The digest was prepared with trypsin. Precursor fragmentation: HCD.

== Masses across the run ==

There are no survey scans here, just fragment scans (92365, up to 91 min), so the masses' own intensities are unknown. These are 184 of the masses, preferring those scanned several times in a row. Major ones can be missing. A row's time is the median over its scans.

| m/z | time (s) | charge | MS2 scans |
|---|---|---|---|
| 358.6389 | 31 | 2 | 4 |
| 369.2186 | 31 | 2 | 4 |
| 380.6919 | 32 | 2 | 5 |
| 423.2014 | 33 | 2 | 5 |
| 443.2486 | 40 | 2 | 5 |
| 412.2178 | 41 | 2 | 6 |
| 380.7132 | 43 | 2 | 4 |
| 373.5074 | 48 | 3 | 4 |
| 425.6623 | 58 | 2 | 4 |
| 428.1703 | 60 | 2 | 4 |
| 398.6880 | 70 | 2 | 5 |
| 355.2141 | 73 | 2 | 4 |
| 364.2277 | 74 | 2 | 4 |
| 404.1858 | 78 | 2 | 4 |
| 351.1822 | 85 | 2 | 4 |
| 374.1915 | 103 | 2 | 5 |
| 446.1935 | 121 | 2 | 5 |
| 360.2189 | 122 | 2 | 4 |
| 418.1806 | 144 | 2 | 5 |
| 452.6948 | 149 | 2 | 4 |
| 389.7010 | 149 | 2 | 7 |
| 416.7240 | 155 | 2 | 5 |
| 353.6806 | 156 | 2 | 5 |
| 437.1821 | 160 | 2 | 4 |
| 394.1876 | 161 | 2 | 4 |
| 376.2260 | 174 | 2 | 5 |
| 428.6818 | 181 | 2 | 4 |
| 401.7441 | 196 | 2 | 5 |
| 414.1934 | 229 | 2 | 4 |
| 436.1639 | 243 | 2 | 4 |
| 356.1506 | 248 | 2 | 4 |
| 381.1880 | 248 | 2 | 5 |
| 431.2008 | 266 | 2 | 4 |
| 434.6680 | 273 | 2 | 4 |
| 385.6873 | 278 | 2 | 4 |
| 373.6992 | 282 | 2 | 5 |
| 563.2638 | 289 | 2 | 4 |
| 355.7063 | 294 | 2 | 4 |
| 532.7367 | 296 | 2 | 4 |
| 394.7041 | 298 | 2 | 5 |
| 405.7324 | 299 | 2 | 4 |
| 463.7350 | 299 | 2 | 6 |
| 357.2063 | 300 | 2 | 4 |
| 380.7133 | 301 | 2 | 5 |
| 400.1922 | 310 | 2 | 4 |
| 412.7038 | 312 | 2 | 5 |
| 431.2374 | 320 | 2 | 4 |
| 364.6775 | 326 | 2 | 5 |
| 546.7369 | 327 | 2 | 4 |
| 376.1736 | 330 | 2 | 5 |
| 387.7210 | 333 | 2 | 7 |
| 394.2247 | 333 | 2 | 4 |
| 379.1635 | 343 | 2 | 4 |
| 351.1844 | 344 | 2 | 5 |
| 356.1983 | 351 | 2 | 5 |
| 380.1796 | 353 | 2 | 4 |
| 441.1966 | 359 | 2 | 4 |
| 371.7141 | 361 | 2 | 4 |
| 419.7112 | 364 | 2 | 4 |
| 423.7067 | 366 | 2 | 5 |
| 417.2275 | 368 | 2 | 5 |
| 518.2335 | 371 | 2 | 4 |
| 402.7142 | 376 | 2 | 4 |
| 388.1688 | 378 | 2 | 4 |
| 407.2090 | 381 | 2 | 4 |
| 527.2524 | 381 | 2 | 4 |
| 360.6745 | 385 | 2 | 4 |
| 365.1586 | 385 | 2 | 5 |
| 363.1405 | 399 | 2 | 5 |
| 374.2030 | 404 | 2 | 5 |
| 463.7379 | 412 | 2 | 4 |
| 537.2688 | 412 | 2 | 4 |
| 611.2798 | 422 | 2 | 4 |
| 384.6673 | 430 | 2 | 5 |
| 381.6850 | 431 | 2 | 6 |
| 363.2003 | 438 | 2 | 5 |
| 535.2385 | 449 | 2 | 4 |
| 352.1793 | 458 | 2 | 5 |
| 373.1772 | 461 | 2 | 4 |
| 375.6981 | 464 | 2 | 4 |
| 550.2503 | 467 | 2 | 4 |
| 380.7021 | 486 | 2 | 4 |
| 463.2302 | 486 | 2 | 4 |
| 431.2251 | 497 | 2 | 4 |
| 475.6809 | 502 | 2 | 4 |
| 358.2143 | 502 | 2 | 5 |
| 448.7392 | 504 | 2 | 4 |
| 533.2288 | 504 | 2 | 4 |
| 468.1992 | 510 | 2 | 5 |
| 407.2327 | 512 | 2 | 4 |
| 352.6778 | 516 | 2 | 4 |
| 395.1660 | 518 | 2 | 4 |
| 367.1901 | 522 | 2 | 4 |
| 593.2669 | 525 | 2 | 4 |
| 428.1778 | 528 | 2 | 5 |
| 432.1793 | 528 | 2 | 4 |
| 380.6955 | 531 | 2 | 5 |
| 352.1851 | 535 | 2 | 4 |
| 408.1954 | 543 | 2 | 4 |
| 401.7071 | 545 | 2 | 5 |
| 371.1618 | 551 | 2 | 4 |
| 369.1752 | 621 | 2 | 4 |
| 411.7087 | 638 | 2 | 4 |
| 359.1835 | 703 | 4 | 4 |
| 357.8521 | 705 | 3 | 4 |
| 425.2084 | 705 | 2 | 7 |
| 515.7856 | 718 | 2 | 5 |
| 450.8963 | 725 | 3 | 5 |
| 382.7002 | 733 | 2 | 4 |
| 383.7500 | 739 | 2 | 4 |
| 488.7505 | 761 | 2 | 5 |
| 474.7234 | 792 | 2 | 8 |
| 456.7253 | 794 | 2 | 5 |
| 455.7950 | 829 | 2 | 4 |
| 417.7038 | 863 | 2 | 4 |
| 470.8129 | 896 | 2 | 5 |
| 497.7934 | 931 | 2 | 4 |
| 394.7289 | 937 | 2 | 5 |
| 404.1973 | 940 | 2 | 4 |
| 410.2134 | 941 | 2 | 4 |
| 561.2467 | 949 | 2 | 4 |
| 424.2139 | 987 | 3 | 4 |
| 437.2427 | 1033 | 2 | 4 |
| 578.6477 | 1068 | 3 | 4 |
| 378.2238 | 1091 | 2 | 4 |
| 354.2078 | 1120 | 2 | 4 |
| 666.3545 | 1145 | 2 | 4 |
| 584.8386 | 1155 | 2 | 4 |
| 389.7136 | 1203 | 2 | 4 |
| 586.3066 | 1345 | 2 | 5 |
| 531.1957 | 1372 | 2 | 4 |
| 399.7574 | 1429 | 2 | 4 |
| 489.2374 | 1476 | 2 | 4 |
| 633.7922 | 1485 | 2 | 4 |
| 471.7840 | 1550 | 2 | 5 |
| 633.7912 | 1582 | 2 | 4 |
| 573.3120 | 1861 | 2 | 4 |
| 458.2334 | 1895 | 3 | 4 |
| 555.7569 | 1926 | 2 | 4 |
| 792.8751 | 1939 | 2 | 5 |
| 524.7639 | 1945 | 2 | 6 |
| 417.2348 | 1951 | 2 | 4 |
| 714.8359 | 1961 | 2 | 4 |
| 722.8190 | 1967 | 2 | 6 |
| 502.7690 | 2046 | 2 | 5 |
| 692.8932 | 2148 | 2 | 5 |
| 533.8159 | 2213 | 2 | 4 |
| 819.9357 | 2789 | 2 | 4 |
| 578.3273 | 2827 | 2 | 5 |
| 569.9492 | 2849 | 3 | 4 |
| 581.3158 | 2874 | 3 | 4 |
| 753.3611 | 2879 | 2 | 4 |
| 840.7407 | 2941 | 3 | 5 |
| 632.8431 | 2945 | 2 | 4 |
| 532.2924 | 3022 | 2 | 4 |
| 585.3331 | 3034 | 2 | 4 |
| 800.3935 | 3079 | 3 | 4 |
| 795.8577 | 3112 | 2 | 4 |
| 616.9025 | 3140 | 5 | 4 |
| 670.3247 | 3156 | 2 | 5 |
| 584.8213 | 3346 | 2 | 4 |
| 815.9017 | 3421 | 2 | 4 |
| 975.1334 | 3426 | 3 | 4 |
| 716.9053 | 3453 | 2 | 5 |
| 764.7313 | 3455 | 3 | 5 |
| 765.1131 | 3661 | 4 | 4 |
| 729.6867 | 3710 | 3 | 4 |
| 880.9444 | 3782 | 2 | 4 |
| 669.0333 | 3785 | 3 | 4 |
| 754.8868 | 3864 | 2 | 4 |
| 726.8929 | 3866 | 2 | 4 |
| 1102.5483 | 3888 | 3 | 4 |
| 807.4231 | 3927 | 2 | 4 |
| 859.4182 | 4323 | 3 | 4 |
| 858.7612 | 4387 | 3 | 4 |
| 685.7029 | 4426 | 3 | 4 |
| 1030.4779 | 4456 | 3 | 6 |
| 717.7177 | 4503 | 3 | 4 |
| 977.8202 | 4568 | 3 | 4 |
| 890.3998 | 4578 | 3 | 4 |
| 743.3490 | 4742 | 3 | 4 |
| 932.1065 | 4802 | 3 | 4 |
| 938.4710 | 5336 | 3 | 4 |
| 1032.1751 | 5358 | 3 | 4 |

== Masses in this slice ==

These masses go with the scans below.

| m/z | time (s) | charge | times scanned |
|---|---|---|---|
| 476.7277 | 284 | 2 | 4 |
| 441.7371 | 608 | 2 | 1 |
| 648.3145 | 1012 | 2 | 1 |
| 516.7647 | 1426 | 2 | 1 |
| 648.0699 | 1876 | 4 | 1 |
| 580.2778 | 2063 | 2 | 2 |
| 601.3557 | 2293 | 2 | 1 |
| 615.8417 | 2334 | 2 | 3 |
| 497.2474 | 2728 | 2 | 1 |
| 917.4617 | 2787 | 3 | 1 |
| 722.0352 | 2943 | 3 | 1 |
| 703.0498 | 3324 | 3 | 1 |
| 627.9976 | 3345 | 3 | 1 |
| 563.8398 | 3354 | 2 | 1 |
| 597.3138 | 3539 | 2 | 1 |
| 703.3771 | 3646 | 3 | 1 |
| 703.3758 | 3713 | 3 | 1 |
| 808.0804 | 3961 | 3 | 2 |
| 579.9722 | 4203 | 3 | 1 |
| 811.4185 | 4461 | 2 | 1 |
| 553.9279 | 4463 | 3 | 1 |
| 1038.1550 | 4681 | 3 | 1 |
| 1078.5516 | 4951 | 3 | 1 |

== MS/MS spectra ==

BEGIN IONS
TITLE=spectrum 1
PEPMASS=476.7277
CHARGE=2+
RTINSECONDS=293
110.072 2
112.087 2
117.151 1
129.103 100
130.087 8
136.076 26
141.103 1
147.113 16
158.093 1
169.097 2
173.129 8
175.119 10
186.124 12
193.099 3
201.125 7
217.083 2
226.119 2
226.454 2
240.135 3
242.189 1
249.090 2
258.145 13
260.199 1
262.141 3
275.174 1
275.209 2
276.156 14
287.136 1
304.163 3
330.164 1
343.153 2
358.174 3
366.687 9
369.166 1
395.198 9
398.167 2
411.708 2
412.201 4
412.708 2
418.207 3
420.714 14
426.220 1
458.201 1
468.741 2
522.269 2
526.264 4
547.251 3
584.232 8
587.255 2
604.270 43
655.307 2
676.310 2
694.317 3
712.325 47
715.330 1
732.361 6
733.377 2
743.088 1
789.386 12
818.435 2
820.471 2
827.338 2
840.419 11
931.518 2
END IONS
Labelled peaks:
m/z 175.12: y1
m/z 304.16: y2
m/z 418.21: y3
m/z 547.25: y4
m/z 604.27: y5
m/z 732.36: y6
m/z 366.69: y6++
m/z 789.39: y7
m/z 395.20: y7++
m/z 158.09: y1-NH3
m/z 287.14: y2-NH3
m/z 715.33: y6-NH3
m/z 358.17: y6-NH3++
m/z 193.10: a2
m/z 112.09: imm. R-NH3
m/z 136.08: imm. Y
Peptide matches:
* YGKGENER - firm, 99%

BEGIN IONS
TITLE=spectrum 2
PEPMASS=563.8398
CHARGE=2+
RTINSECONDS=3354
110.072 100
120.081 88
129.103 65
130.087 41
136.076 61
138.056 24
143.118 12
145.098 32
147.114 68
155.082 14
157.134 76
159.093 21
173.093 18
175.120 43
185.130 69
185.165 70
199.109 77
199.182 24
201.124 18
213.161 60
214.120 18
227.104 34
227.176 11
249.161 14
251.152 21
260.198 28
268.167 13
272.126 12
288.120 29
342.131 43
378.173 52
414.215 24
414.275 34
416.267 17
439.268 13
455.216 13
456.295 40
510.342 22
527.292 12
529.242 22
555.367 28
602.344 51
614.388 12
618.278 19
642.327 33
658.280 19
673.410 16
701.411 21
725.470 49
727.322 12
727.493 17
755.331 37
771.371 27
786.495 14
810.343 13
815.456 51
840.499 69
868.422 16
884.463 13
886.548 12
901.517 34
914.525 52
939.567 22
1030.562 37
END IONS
Labelled peaks:
m/z 175.12: y1
m/z 416.27: y4
m/z 602.34: y5
m/z 701.41: y6
m/z 815.46: y7
m/z 914.53: y8
m/z 213.16: b2
m/z 185.17: a2
m/z 159.09: imm. W
Peptide matches:
* VLVNVWAIGR - speculative, 35%
* VIVNVWALGR - speculative, 30%
* VLVNVWALGR - speculative, 30%
I/L variants: identical fragment masses.

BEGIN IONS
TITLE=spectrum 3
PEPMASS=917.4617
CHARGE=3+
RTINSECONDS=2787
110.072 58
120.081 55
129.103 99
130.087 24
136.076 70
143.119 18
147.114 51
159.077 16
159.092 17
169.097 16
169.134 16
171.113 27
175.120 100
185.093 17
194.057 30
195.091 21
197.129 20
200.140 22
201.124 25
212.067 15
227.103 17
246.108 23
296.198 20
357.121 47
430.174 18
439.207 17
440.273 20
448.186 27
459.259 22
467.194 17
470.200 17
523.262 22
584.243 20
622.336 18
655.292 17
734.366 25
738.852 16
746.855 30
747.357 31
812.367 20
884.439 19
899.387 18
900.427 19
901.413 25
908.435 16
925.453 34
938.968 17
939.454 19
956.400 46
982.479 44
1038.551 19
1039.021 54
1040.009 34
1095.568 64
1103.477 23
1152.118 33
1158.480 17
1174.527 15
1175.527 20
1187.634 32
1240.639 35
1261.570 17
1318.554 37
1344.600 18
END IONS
Labelled peaks:
m/z 175.12: y1
m/z 938.97: y16++
m/z 982.48: y17++
m/z 1039.02: y18++
m/z 1095.57: y19++
m/z 1152.12: y20++
m/z 1187.63: y21++
m/z 159.08: b2
m/z 246.11: b3
m/z 448.19: b5
m/z 430.17: b5-H2O
m/z 110.07: imm. H
m/z 120.08: imm. F
Peptide matches:
* TGSMAIILSHNRPSSTVFAFTNNER - good, 90%

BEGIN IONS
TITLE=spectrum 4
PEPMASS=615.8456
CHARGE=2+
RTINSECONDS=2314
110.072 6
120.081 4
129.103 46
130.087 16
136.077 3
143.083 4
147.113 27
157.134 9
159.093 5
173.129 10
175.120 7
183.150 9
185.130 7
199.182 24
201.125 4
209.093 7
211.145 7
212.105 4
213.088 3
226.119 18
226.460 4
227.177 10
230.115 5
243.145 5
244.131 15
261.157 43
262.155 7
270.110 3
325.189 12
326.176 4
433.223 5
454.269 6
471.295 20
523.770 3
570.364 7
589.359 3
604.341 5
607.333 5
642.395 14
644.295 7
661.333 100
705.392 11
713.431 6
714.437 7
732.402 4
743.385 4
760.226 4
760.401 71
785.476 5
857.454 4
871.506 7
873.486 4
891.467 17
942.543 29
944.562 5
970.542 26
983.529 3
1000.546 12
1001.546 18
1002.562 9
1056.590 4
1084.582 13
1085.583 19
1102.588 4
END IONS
Labelled peaks:
m/z 147.11: y1
m/z 261.16: y2
m/z 471.30: y4
m/z 570.36: y5
m/z 433.22: b3
m/z 661.33: b5
m/z 760.40: b6
m/z 857.45: b7
m/z 970.54: b8
m/z 1084.58: b9
m/z 129.10: y1-H2O
m/z 130.09: y1-NH3
m/z 243.15: y2-H2O
m/z 244.13: y2-NH3
m/z 454.27: y4-NH3
m/z 732.40: a6
m/z 942.54: a8
m/z 1056.59: a9
m/z 607.33: p-NH3++
m/z 183.15: internal PL-CO
m/z 211.15: internal PL
m/z 325.19: internal PLN
m/z 120.08: imm. F
Peptide matches:
* RFELDVPLNK - firm, 99%

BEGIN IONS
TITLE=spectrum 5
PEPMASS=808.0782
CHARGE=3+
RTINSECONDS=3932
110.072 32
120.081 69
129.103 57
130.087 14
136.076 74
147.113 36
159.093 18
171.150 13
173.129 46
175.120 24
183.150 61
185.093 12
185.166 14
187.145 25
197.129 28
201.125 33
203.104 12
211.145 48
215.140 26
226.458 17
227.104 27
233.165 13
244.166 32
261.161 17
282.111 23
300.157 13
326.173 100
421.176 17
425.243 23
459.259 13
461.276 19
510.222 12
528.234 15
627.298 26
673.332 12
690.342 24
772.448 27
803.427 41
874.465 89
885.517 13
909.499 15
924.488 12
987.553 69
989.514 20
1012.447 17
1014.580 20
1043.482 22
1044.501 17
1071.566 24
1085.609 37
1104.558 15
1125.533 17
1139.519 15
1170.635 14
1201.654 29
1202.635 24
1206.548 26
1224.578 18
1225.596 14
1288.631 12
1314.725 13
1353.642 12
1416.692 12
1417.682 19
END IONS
Labelled peaks:
m/z 147.11: y1
m/z 244.17: y2
m/z 459.26: y4
m/z 1071.57: y10
m/z 1170.64: y11
m/z 989.51: y18++
m/z 1104.56: y20++
m/z 215.14: b2
m/z 1139.52: b10
m/z 129.10: y1-H2O
m/z 130.09: y1-NH3
m/z 197.13: b2-H2O
m/z 187.15: a2
Peptide matches:
* LTTEMGEQVQIVGDDLLVTNPK with a sodium ion in place of a proton (+21.982 Da); the site is not settled - tentative, 40%

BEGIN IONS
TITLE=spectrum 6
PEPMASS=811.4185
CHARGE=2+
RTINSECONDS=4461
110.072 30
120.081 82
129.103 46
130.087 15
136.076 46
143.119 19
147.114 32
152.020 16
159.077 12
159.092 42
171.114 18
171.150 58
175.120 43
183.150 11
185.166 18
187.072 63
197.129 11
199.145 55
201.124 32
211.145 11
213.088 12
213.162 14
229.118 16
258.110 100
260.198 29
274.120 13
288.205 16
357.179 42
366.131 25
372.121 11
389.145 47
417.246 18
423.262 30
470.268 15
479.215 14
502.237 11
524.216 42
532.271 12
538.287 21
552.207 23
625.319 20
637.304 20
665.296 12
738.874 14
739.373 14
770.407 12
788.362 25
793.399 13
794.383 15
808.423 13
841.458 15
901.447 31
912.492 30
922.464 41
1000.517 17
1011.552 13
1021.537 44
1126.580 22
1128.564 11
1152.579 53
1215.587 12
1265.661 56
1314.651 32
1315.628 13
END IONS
Labelled peaks:
m/z 175.12: y1
m/z 288.21: y2
m/z 417.25: y3
m/z 532.27: y4
m/z 808.42: y6
m/z 922.46: y7
m/z 1021.54: y8
m/z 1152.58: y9
m/z 1265.66: y10
m/z 187.07: b2
m/z 258.11: b3
m/z 357.18: b4
m/z 470.27: b5
m/z 159.08: a2
m/z 136.08: imm. Y
Peptide matches:
* DAAVLMVNYIDEIR - firm, 99%

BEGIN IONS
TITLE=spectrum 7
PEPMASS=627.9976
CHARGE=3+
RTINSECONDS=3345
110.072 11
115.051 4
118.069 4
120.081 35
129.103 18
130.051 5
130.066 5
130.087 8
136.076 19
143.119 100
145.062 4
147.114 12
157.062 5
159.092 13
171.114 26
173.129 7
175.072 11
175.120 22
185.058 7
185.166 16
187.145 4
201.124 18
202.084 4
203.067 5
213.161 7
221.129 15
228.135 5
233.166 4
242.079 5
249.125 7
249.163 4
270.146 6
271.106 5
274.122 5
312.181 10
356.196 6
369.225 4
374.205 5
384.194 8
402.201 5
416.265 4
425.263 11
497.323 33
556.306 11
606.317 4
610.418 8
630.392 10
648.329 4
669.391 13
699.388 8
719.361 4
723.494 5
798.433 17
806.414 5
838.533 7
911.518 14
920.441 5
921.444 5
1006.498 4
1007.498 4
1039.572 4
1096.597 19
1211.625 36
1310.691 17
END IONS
Labelled peaks:
m/z 175.12: y1
m/z 312.18: y2
m/z 425.26: y3
m/z 556.31: y4
m/z 669.39: y5
m/z 798.43: y6
m/z 911.52: y7
m/z 1039.57: y8
m/z 1096.60: y9
m/z 1211.63: y10
m/z 606.32: y10++
m/z 1310.69: y11
m/z 171.11: b2
m/z 228.14: b3
m/z 270.15: y4-NH3++
m/z 143.12: a2
m/z 115.05: internal GG
m/z 145.06: internal GS
m/z 157.06: internal SS-H2O
m/z 173.13: internal SL-CO
m/z 175.07: internal SS
m/z 185.17: internal LV-CO
m/z 201.12: internal SL
m/z 202.08: internal GGS
m/z 213.16: internal LV
m/z 110.07: imm. H
Peptide matches:
* AVGGSSLVDGQLELMLHR - firm, 99%

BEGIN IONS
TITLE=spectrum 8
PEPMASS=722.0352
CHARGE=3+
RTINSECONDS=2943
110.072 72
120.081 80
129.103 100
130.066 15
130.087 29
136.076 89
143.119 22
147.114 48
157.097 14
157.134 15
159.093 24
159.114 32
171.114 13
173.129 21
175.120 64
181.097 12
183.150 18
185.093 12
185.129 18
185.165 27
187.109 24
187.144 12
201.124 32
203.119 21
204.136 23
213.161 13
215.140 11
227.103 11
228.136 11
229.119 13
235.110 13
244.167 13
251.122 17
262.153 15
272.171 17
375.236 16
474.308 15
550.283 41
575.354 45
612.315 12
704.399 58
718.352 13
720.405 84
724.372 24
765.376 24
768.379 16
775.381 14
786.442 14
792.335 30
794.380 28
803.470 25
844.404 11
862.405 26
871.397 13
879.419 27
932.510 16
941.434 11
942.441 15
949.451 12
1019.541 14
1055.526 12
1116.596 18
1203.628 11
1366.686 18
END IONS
Labelled peaks:
m/z 175.12: y1
m/z 262.15: y2
m/z 375.24: y3
m/z 474.31: y4
m/z 575.35: y5
m/z 704.40: y6
m/z 803.47: y7
m/z 932.51: y8
m/z 1019.54: y9
m/z 1116.60: y10
m/z 1203.63: y11
m/z 1366.69: y12
m/z 187.11: b2
m/z 786.44: y7-NH3
m/z 550.28: y10-NH3++
m/z 159.11: a2
m/z 612.32: internal PTYHL
m/z 775.38: internal PTYHLY
m/z 110.07: imm. H
m/z 136.08: imm. Y
Peptide matches:
* VSPTYHLYSPSEVETVISR - firm, 99%

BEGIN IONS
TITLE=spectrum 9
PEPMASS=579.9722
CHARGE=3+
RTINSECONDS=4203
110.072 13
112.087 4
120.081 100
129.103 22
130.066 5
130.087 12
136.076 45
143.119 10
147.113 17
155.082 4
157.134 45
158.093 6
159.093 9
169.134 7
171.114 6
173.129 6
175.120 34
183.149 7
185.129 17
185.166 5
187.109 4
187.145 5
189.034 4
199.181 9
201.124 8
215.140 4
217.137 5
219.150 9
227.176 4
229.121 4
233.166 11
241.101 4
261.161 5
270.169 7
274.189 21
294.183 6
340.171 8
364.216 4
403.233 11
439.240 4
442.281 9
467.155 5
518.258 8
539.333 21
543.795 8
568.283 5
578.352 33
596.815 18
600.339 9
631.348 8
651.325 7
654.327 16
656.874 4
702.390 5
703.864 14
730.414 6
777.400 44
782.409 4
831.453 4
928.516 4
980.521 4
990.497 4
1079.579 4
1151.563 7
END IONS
Labelled peaks:
m/z 175.12: y1
m/z 274.19: y2
m/z 403.23: y3
m/z 518.26: y4
m/z 631.35: y5
m/z 730.41: y6
m/z 928.52: y8
m/z 596.82: y10++
m/z 654.33: y11++
m/z 703.86: y12++
m/z 777.40: y13++
m/z 185.13: b2
m/z 158.09: y1-NH3
m/z 990.50: b9-H2O
m/z 157.13: a2
m/z 173.13: internal TV-CO
m/z 201.12: internal TV
m/z 229.12: internal DL
m/z 233.17: internal IF-CO
m/z 261.16: internal IF
m/z 112.09: imm. R-NH3
m/z 120.08: imm. F
Peptide matches:
* AIFVDLEPTVIDEVR with a sodium ion in place of a proton (+21.982 Da); the site is not settled - tentative, 45%
* ALFVDLEPTVIDEVR, carrying a sodium ion in place of a proton (+21.982 Da) at an undetermined site - tentative, 45%
I/L variants: identical fragment masses.

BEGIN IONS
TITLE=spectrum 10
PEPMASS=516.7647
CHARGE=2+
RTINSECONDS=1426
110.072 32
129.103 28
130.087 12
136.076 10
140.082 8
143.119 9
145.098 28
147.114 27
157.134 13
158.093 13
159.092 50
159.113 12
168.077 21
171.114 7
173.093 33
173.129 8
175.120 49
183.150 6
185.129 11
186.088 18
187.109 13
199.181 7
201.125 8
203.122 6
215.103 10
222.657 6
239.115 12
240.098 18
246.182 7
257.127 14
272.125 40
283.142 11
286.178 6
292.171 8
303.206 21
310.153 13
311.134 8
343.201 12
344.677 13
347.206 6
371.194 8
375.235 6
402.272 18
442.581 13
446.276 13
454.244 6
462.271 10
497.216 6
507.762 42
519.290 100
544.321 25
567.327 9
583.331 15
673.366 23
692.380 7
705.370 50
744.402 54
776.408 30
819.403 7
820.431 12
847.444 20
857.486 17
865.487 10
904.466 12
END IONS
Labelled peaks:
m/z 175.12: y1
m/z 375.24: y3
m/z 462.27: y4
m/z 519.29: y5
m/z 705.37: y6
m/z 776.41: y7
m/z 847.44: y8
m/z 904.47: y9
m/z 186.09: b2
m/z 257.13: b3
m/z 344.68: y6-NH3++
m/z 168.08: b2-H2O
m/z 239.12: b3-H2O
m/z 240.10: b3-NH3
m/z 310.15: b4-H2O
m/z 311.13: b4-NH3
m/z 497.22: b5-NH3
m/z 158.09: a2
m/z 507.76: p-H2O++
m/z 173.13: internal SL-CO
m/z 201.13: internal SL
m/z 159.09: imm. W
Peptide matches:
* QGAAWGSSLR - firm, 99%

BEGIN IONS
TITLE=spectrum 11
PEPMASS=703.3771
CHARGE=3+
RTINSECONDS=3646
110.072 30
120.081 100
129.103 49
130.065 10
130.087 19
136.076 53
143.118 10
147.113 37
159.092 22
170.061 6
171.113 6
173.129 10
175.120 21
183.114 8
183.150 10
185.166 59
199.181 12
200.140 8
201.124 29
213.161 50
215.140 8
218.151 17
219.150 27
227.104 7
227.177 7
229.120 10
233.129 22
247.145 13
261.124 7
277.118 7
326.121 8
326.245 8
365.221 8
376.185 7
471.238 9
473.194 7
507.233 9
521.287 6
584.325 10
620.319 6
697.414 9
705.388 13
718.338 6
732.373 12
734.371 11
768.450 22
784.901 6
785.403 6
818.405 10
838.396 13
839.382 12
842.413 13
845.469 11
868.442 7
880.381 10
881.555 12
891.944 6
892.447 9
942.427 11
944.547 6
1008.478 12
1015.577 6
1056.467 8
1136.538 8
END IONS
Labelled peaks:
m/z 147.11: y1
m/z 218.15: y2
m/z 365.22: y3
m/z 183.11: y3++
m/z 732.37: y6
m/z 734.37: y14++
m/z 784.90: y15++
m/z 842.41: y16++
m/z 891.94: y17++
m/z 213.16: b2
m/z 326.25: b3
m/z 129.10: y1-H2O
m/z 130.09: y1-NH3
m/z 200.14: y2-H2O
m/z 201.12: y2-NH3
m/z 185.17: a2
m/z 143.12: internal AV-CO
m/z 171.11: internal AV
m/z 199.18: internal LI-CO
m/z 227.18: internal LI
m/z 110.07: imm. H
m/z 120.08: imm. F
m/z 136.08: imm. Y
m/z 785.40: y15++ iso1
m/z 892.45: y17++ iso1
Peptide matches:
* VLIVN(+0.98)TNSGGHAVIGFYFAK - good, 90%
* VLIVNTN(+0.98)SGGHAVIGFYFAK - speculative, 5%
Same sequence; the site is what is uncertain.

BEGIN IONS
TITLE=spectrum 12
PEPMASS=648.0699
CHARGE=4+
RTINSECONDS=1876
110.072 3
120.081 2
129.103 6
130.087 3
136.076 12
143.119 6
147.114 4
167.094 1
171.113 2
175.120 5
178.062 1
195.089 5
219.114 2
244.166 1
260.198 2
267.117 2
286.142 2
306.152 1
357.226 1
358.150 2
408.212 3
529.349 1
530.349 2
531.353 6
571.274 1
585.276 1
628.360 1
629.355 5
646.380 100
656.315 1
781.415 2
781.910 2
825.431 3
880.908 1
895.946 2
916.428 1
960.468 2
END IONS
Labelled peaks:
m/z 175.12: y1
m/z 781.42: y13++
m/z 895.95: y16++
m/z 960.47: y17++
m/z 408.21: b3
m/z 571.27: b4
m/z 286.14: b4++
m/z 110.07: imm. H
m/z 136.08: imm. Y
m/z 781.91: y13++ iso1
Peptide matches:
* RNHYVEGGDAGNRENYINELIR - good, 90%

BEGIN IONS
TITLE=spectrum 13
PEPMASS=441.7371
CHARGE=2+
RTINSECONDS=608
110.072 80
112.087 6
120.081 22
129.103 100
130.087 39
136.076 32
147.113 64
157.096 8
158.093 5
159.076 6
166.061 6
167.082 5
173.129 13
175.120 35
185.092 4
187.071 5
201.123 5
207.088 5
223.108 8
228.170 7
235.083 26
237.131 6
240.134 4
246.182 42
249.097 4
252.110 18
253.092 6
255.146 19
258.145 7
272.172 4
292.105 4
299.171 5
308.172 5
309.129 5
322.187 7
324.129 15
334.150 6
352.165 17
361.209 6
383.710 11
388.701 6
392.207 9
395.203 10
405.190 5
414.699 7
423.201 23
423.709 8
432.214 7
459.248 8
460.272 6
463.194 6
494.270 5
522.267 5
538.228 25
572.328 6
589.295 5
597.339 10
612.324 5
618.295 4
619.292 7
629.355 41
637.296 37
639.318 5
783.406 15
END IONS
Labelled peaks:
m/z 147.11: y1
m/z 246.18: y2
m/z 361.21: y3
m/z 460.27: y4
m/z 597.34: y5
m/z 299.17: y5++
m/z 783.41: y7
m/z 392.21: y7++
m/z 157.10: b2
m/z 423.20: b4
m/z 522.27: b5
m/z 637.30: b6
m/z 130.09: y1-NH3
m/z 228.17: y2-H2O
m/z 405.19: b4-H2O
m/z 619.29: b6-H2O
m/z 129.10: a2
m/z 258.15: a3
m/z 395.20: a4
m/z 494.27: a5
m/z 159.08: internal GE-CO
m/z 187.07: internal GE
m/z 324.13: internal GEH
m/z 352.17: internal HVD
m/z 110.07: imm. H
Peptide matches:
* VGEHVDVK - firm, 98%
Another precursor seems to contribute: NHGIHFR/2 at m/z 440.73, with y1 175.12, b2 252.11, b3 309.13, y2 322.19, y3 459.25, y4 572.33, y5 629.36

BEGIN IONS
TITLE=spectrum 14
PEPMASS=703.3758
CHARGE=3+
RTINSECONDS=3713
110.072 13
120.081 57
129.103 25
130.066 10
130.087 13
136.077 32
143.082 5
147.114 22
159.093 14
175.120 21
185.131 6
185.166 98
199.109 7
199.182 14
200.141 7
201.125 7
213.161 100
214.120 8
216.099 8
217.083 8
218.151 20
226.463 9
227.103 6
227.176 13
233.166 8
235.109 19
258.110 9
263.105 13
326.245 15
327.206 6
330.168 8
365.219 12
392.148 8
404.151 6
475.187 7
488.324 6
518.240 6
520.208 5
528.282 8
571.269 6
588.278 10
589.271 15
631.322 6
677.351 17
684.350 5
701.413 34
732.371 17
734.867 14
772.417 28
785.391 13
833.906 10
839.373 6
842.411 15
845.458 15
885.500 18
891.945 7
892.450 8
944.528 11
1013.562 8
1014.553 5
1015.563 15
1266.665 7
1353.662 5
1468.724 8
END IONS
The same precursor as scan 11. A modification may sit on another residue here, which would move the fragments between the two sites. Recurring here: scan 11's b2, b3, y1, y2, y3, y6, y16++ and y17++.
Labelled peaks:
m/z 147.11: y1
m/z 218.15: y2
m/z 365.22: y3
m/z 528.28: y4
m/z 732.37: y6
m/z 845.46: y7
m/z 944.53: y8
m/z 1015.56: y9
m/z 1266.67: y12
m/z 677.35: y13++
m/z 1468.72: y14
m/z 734.87: y14++
m/z 785.39: y15++
m/z 842.41: y16++
m/z 891.95: y17++
m/z 213.16: b2
m/z 326.25: b3
m/z 129.10: y1-H2O
m/z 130.09: y1-NH3
m/z 200.14: y2-H2O
m/z 201.13: y2-NH3
m/z 833.91: y16-NH3++
m/z 185.17: a2
m/z 199.18: internal LI-CO
m/z 214.12: internal VN
m/z 216.10: internal NT
m/z 217.08: internal TN(+0.98)
m/z 227.18: internal LI
m/z 327.21: internal IVN
m/z 110.07: imm. H
m/z 120.08: imm. F
m/z 136.08: imm. Y
m/z 892.45: y17++ iso1
Peptide matches:
* VLIVNTN(+0.98)SGGHAVIGFYFAK - firm, 99%

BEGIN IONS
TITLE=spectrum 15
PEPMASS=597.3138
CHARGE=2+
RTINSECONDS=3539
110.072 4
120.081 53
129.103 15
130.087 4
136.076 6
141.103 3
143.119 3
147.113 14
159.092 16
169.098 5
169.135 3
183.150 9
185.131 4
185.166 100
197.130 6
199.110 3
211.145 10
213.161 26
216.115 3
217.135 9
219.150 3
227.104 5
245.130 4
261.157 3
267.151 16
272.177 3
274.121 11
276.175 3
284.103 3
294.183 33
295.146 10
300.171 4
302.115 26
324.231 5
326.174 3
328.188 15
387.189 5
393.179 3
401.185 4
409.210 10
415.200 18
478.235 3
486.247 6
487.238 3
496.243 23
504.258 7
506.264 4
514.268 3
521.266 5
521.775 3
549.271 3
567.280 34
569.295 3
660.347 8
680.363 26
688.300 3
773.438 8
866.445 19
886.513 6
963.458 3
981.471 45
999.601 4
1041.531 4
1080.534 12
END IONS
Labelled peaks:
m/z 147.11: y1
m/z 294.18: y2
m/z 409.21: y3
m/z 496.24: y4
m/z 567.28: y5
m/z 680.36: y6
m/z 866.45: y7
m/z 981.47: y8
m/z 1080.53: y9
m/z 213.16: b2
m/z 328.19: b3
m/z 514.27: b4
m/z 129.10: y1-H2O
m/z 130.09: y1-NH3
m/z 478.24: y4-H2O
m/z 549.27: y5-H2O
m/z 963.46: y8-H2O
m/z 185.17: a2
m/z 272.18: internal WL-CO
m/z 274.12: internal DW-CO
m/z 300.17: internal WL
m/z 302.12: internal DW
m/z 387.19: internal LASD
m/z 401.19: internal VDW
m/z 415.20: internal DWL
m/z 120.08: imm. F
m/z 159.09: imm. W
Peptide matches:
* IVDWLASDFK - firm, 99%

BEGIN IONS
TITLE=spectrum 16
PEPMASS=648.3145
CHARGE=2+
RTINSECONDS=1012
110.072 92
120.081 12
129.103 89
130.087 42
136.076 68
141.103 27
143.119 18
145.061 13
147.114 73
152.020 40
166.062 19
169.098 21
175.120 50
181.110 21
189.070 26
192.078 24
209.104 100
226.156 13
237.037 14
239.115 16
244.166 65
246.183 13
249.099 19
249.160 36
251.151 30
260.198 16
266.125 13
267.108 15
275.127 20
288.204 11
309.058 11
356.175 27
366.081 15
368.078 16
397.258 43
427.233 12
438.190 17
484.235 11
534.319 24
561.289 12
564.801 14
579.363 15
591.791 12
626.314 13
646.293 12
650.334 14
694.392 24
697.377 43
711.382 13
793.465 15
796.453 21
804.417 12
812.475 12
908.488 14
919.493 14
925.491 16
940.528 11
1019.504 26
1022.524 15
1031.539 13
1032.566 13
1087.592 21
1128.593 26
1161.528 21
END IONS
Labelled peaks:
m/z 175.12: y1
m/z 579.36: y4
m/z 694.39: y5
m/z 793.47: y6
m/z 908.49: y7
m/z 1022.52: y8
m/z 145.06: b2
m/z 136.08: imm. Y
Peptide matches:
* SGENDVDYIKR - good, 90%

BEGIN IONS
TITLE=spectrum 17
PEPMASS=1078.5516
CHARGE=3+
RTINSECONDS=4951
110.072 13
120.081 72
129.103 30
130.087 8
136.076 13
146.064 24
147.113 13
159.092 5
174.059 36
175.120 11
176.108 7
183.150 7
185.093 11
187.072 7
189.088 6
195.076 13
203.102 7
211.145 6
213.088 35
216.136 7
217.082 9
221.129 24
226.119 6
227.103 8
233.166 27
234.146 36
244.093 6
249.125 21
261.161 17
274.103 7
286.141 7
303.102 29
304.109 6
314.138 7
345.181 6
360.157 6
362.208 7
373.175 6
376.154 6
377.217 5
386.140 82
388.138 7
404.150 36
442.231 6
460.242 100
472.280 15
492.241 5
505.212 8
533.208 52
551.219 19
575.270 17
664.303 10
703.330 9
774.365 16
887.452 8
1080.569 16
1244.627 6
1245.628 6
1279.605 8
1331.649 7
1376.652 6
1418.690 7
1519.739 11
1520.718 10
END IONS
Labelled peaks:
m/z 175.12: y1
m/z 377.22: y3
m/z 492.24: y4
m/z 1244.63: y10
m/z 1331.65: y11
m/z 1418.69: y12
m/z 1519.74: y13
m/z 120.08: imm. F
m/z 136.08: imm. Y
m/z 1245.63: y10 iso1
Peptide matches:
* LKPQVVVTGMAQFESVTSSSFEYLLDTTR - good, 90%

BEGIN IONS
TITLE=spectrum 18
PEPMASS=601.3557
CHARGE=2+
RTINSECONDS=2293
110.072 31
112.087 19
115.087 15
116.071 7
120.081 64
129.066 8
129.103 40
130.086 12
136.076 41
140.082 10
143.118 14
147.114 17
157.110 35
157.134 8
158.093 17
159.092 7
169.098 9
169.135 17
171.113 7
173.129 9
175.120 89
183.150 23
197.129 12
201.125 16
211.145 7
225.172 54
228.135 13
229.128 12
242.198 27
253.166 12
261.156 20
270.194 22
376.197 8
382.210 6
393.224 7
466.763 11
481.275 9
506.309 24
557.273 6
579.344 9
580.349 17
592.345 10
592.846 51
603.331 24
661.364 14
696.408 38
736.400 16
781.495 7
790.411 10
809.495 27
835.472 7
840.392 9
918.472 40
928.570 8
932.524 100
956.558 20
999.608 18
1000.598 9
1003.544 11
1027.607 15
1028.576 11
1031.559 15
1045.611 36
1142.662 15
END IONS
Labelled peaks:
m/z 175.12: y1
m/z 393.22: y3
m/z 506.31: y4
m/z 736.40: y6
m/z 835.47: y7
m/z 932.52: y8
m/z 466.76: y8++
m/z 1045.61: y9
m/z 270.19: b2
m/z 696.41: b6
m/z 809.50: b7
m/z 956.56: b8
m/z 1027.61: b9
m/z 157.11: y1-H2O
m/z 158.09: y1-NH3
m/z 229.13: y2-NH3
m/z 376.20: y3-NH3
m/z 1028.58: y9-NH3
m/z 253.17: b2-NH3
m/z 242.20: a2
m/z 781.50: a7
m/z 928.57: a8
m/z 999.61: a9
m/z 592.35: p-H2O++
m/z 592.85: p-NH3++
m/z 169.14: internal PV-CO
m/z 173.13: internal VT-CO
m/z 183.15: internal IP-CO
m/z 197.13: internal PV
m/z 201.13: internal VT
m/z 211.15: internal IP
m/z 112.09: imm. R-NH3
m/z 120.08: imm. F
Peptide matches:
* RIPVTELFAR - firm, 99%

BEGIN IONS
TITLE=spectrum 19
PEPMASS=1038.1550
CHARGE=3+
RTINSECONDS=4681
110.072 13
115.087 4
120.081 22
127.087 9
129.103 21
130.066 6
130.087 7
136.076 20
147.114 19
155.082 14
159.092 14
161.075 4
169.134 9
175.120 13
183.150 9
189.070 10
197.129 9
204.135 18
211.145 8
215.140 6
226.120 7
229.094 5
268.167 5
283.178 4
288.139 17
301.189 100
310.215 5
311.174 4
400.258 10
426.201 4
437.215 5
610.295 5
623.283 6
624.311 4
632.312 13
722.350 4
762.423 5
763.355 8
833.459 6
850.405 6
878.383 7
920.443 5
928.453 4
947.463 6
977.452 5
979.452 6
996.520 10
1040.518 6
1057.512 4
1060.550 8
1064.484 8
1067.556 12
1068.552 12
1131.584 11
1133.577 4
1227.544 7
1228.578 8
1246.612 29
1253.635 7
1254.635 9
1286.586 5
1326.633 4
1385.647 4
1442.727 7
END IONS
Labelled peaks:
m/z 147.11: y1
m/z 632.31: y5
m/z 763.36: y6
m/z 878.38: y7
m/z 977.45: y8
m/z 1064.48: y9
m/z 1227.54: y10
m/z 1326.63: y11
m/z 189.07: b2
m/z 288.14: b3
m/z 129.10: y1-H2O
m/z 130.09: y1-NH3
m/z 161.08: a2
m/z 310.22: internal VLP
m/z 110.07: imm. H
m/z 120.08: imm. F
m/z 136.08: imm. Y
Peptide matches:
* GMVLPFEPHSITFDDVVYSVDMPQEMK picked at isotope +1 - good, 90%

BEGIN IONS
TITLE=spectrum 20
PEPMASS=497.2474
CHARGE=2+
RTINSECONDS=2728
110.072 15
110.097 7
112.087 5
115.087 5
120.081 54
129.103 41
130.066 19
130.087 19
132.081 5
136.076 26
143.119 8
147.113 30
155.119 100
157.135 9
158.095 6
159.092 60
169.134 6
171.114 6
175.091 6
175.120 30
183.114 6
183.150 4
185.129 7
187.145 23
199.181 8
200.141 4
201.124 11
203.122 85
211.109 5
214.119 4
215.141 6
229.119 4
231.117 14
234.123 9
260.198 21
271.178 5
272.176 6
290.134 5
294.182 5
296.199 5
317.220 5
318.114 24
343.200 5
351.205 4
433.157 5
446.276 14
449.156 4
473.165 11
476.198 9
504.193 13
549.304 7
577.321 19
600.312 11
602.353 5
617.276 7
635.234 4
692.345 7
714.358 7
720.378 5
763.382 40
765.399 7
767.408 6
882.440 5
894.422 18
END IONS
Labelled peaks:
m/z 147.11: y1
m/z 260.20: y2
m/z 446.28: y3
m/z 577.32: y4
m/z 692.35: y5
m/z 763.38: y6
m/z 894.42: y7
m/z 231.12: b2
m/z 129.10: y1-H2O
m/z 130.09: y1-NH3
m/z 203.12: a2
m/z 318.11: internal MAD
m/z 433.16: internal DMW
m/z 449.16: internal MADM
m/z 504.19: internal ADMW
m/z 159.09: imm. W
Peptide matches:
* VMADMWLK - firm, 99%

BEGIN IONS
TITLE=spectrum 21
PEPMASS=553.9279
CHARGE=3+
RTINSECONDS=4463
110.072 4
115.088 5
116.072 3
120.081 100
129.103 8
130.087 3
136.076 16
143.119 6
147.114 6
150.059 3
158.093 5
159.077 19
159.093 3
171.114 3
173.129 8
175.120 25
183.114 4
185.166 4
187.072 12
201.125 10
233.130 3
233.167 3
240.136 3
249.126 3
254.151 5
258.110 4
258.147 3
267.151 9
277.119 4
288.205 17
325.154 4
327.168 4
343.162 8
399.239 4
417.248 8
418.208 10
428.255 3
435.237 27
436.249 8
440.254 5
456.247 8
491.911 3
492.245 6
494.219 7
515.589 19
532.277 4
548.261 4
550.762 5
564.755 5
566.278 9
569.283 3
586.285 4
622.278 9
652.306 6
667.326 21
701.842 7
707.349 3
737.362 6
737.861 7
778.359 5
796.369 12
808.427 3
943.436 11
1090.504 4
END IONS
Labelled peaks: nothing assigned
Peptide matches: unidentified

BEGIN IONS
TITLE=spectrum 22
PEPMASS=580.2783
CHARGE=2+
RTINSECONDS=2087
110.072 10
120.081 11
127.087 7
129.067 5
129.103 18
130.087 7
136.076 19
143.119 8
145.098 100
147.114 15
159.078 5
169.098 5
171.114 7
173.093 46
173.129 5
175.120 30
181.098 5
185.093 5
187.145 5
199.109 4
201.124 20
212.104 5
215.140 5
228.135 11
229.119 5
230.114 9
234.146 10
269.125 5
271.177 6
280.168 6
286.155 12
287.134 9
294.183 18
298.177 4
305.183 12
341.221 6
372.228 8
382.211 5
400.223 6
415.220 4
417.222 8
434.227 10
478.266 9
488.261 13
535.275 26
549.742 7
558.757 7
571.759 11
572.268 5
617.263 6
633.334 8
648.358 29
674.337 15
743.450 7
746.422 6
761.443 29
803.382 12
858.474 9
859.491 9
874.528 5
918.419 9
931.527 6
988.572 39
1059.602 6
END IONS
Labelled peaks:
m/z 175.12: y1
m/z 417.22: y4
m/z 488.26: y5
m/z 674.34: y6
m/z 803.38: y7
m/z 229.12: b2
m/z 201.12: a2
Peptide matches:
* DLQEWAGQGR - good, 90%
Another precursor seems to contribute: TAGGLLLTEASK/2 at m/z 580.83, with y1 147.11, b2 173.09, b3 230.11, y2 234.15, b4 287.13, y3 305.18, b5 400.22, y4 434.23, y5 535.28, y6 648.36, y7 761.44, y8 874.53, y10 988.57, y11 1059.60

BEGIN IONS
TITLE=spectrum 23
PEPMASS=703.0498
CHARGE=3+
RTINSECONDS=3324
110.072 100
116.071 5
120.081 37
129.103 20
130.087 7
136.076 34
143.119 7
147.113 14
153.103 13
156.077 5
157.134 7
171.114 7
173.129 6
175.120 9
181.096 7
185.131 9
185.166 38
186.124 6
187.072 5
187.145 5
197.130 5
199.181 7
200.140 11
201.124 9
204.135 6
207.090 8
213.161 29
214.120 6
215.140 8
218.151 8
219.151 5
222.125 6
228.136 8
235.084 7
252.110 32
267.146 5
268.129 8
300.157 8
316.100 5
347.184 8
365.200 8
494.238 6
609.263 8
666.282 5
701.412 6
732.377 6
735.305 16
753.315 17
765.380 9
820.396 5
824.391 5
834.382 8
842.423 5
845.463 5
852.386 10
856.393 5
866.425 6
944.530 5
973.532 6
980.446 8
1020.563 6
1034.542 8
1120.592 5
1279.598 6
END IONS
Against scan 14, the neutral mass is about 0.98 Da lighter. Shared peaks include scan 14's b2, y1, y2, y6, y7 and y8.
Labelled peaks:
m/z 147.11: y1
m/z 218.15: y2
m/z 732.38: y6
m/z 845.46: y7
m/z 944.53: y8
m/z 213.16: b2
m/z 129.10: y1-H2O
m/z 130.09: y1-NH3
m/z 200.14: y2-H2O
m/z 201.12: y2-NH3
m/z 185.17: a2
m/z 143.12: internal AV-CO
m/z 171.11: internal AV
m/z 186.12: internal VN-CO
m/z 214.12: internal VN
m/z 252.11: internal GGH
m/z 110.07: imm. H
m/z 120.08: imm. F
m/z 136.08: imm. Y
Peptide matches:
* VLIVNTNSGGHAVIGFYFAK - good, 90%

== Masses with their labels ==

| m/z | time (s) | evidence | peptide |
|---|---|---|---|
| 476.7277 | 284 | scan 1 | YGKGENER |
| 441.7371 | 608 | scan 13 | VGEHVDVK |
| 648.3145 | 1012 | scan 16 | SGENDVDYIKR |
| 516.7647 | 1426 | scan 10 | QGAAWGSSLR |
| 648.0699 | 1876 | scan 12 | RNHYVEGGDAGNRENYINELIR |
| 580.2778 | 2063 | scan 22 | DLQEWAGQGR |
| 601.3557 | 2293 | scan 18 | RIPVTELFAR |
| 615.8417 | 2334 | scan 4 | RFELDVPLNK |
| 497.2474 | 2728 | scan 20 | VMADMWLK |
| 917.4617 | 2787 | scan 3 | TGSMAIILSHNRPSSTVFAFTNNER |
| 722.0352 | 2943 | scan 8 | VSPTYHLYSPSEVETVISR |
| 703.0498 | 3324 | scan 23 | VLIVNTNSGGHAVIGFYFAK |
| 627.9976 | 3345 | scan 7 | AVGGSSLVDGQLELMLHR |
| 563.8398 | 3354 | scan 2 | VLVNVWAIGR (I or L uncertain) |
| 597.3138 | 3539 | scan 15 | IVDWLASDFK |
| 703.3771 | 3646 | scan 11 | VLIVN(+0.98)TNSGGHAVIGFYFAK (site uncertain) |
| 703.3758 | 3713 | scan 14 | VLIVNTN(+0.98)SGGHAVIGFYFAK |
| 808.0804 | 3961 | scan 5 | LTTEMGEQVQIVGDDLLVTNPK with a sodium ion in place of a proton (+21.982 Da); the site is not settled (only a guess) |
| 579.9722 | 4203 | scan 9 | AIFVDLEPTVIDEVR + a sodium ion in place of a proton (+21.982 Da) (site open) (I or L uncertain) |
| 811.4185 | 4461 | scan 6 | DAAVLMVNYIDEIR |
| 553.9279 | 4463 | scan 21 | unassigned |
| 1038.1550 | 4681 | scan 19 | GMVLPFEPHSITFDDVVYSVDMPQEMK picked at isotope +1 |
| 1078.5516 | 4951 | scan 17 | LKPQVVVTGMAQFESVTSSSFEYLLDTTR |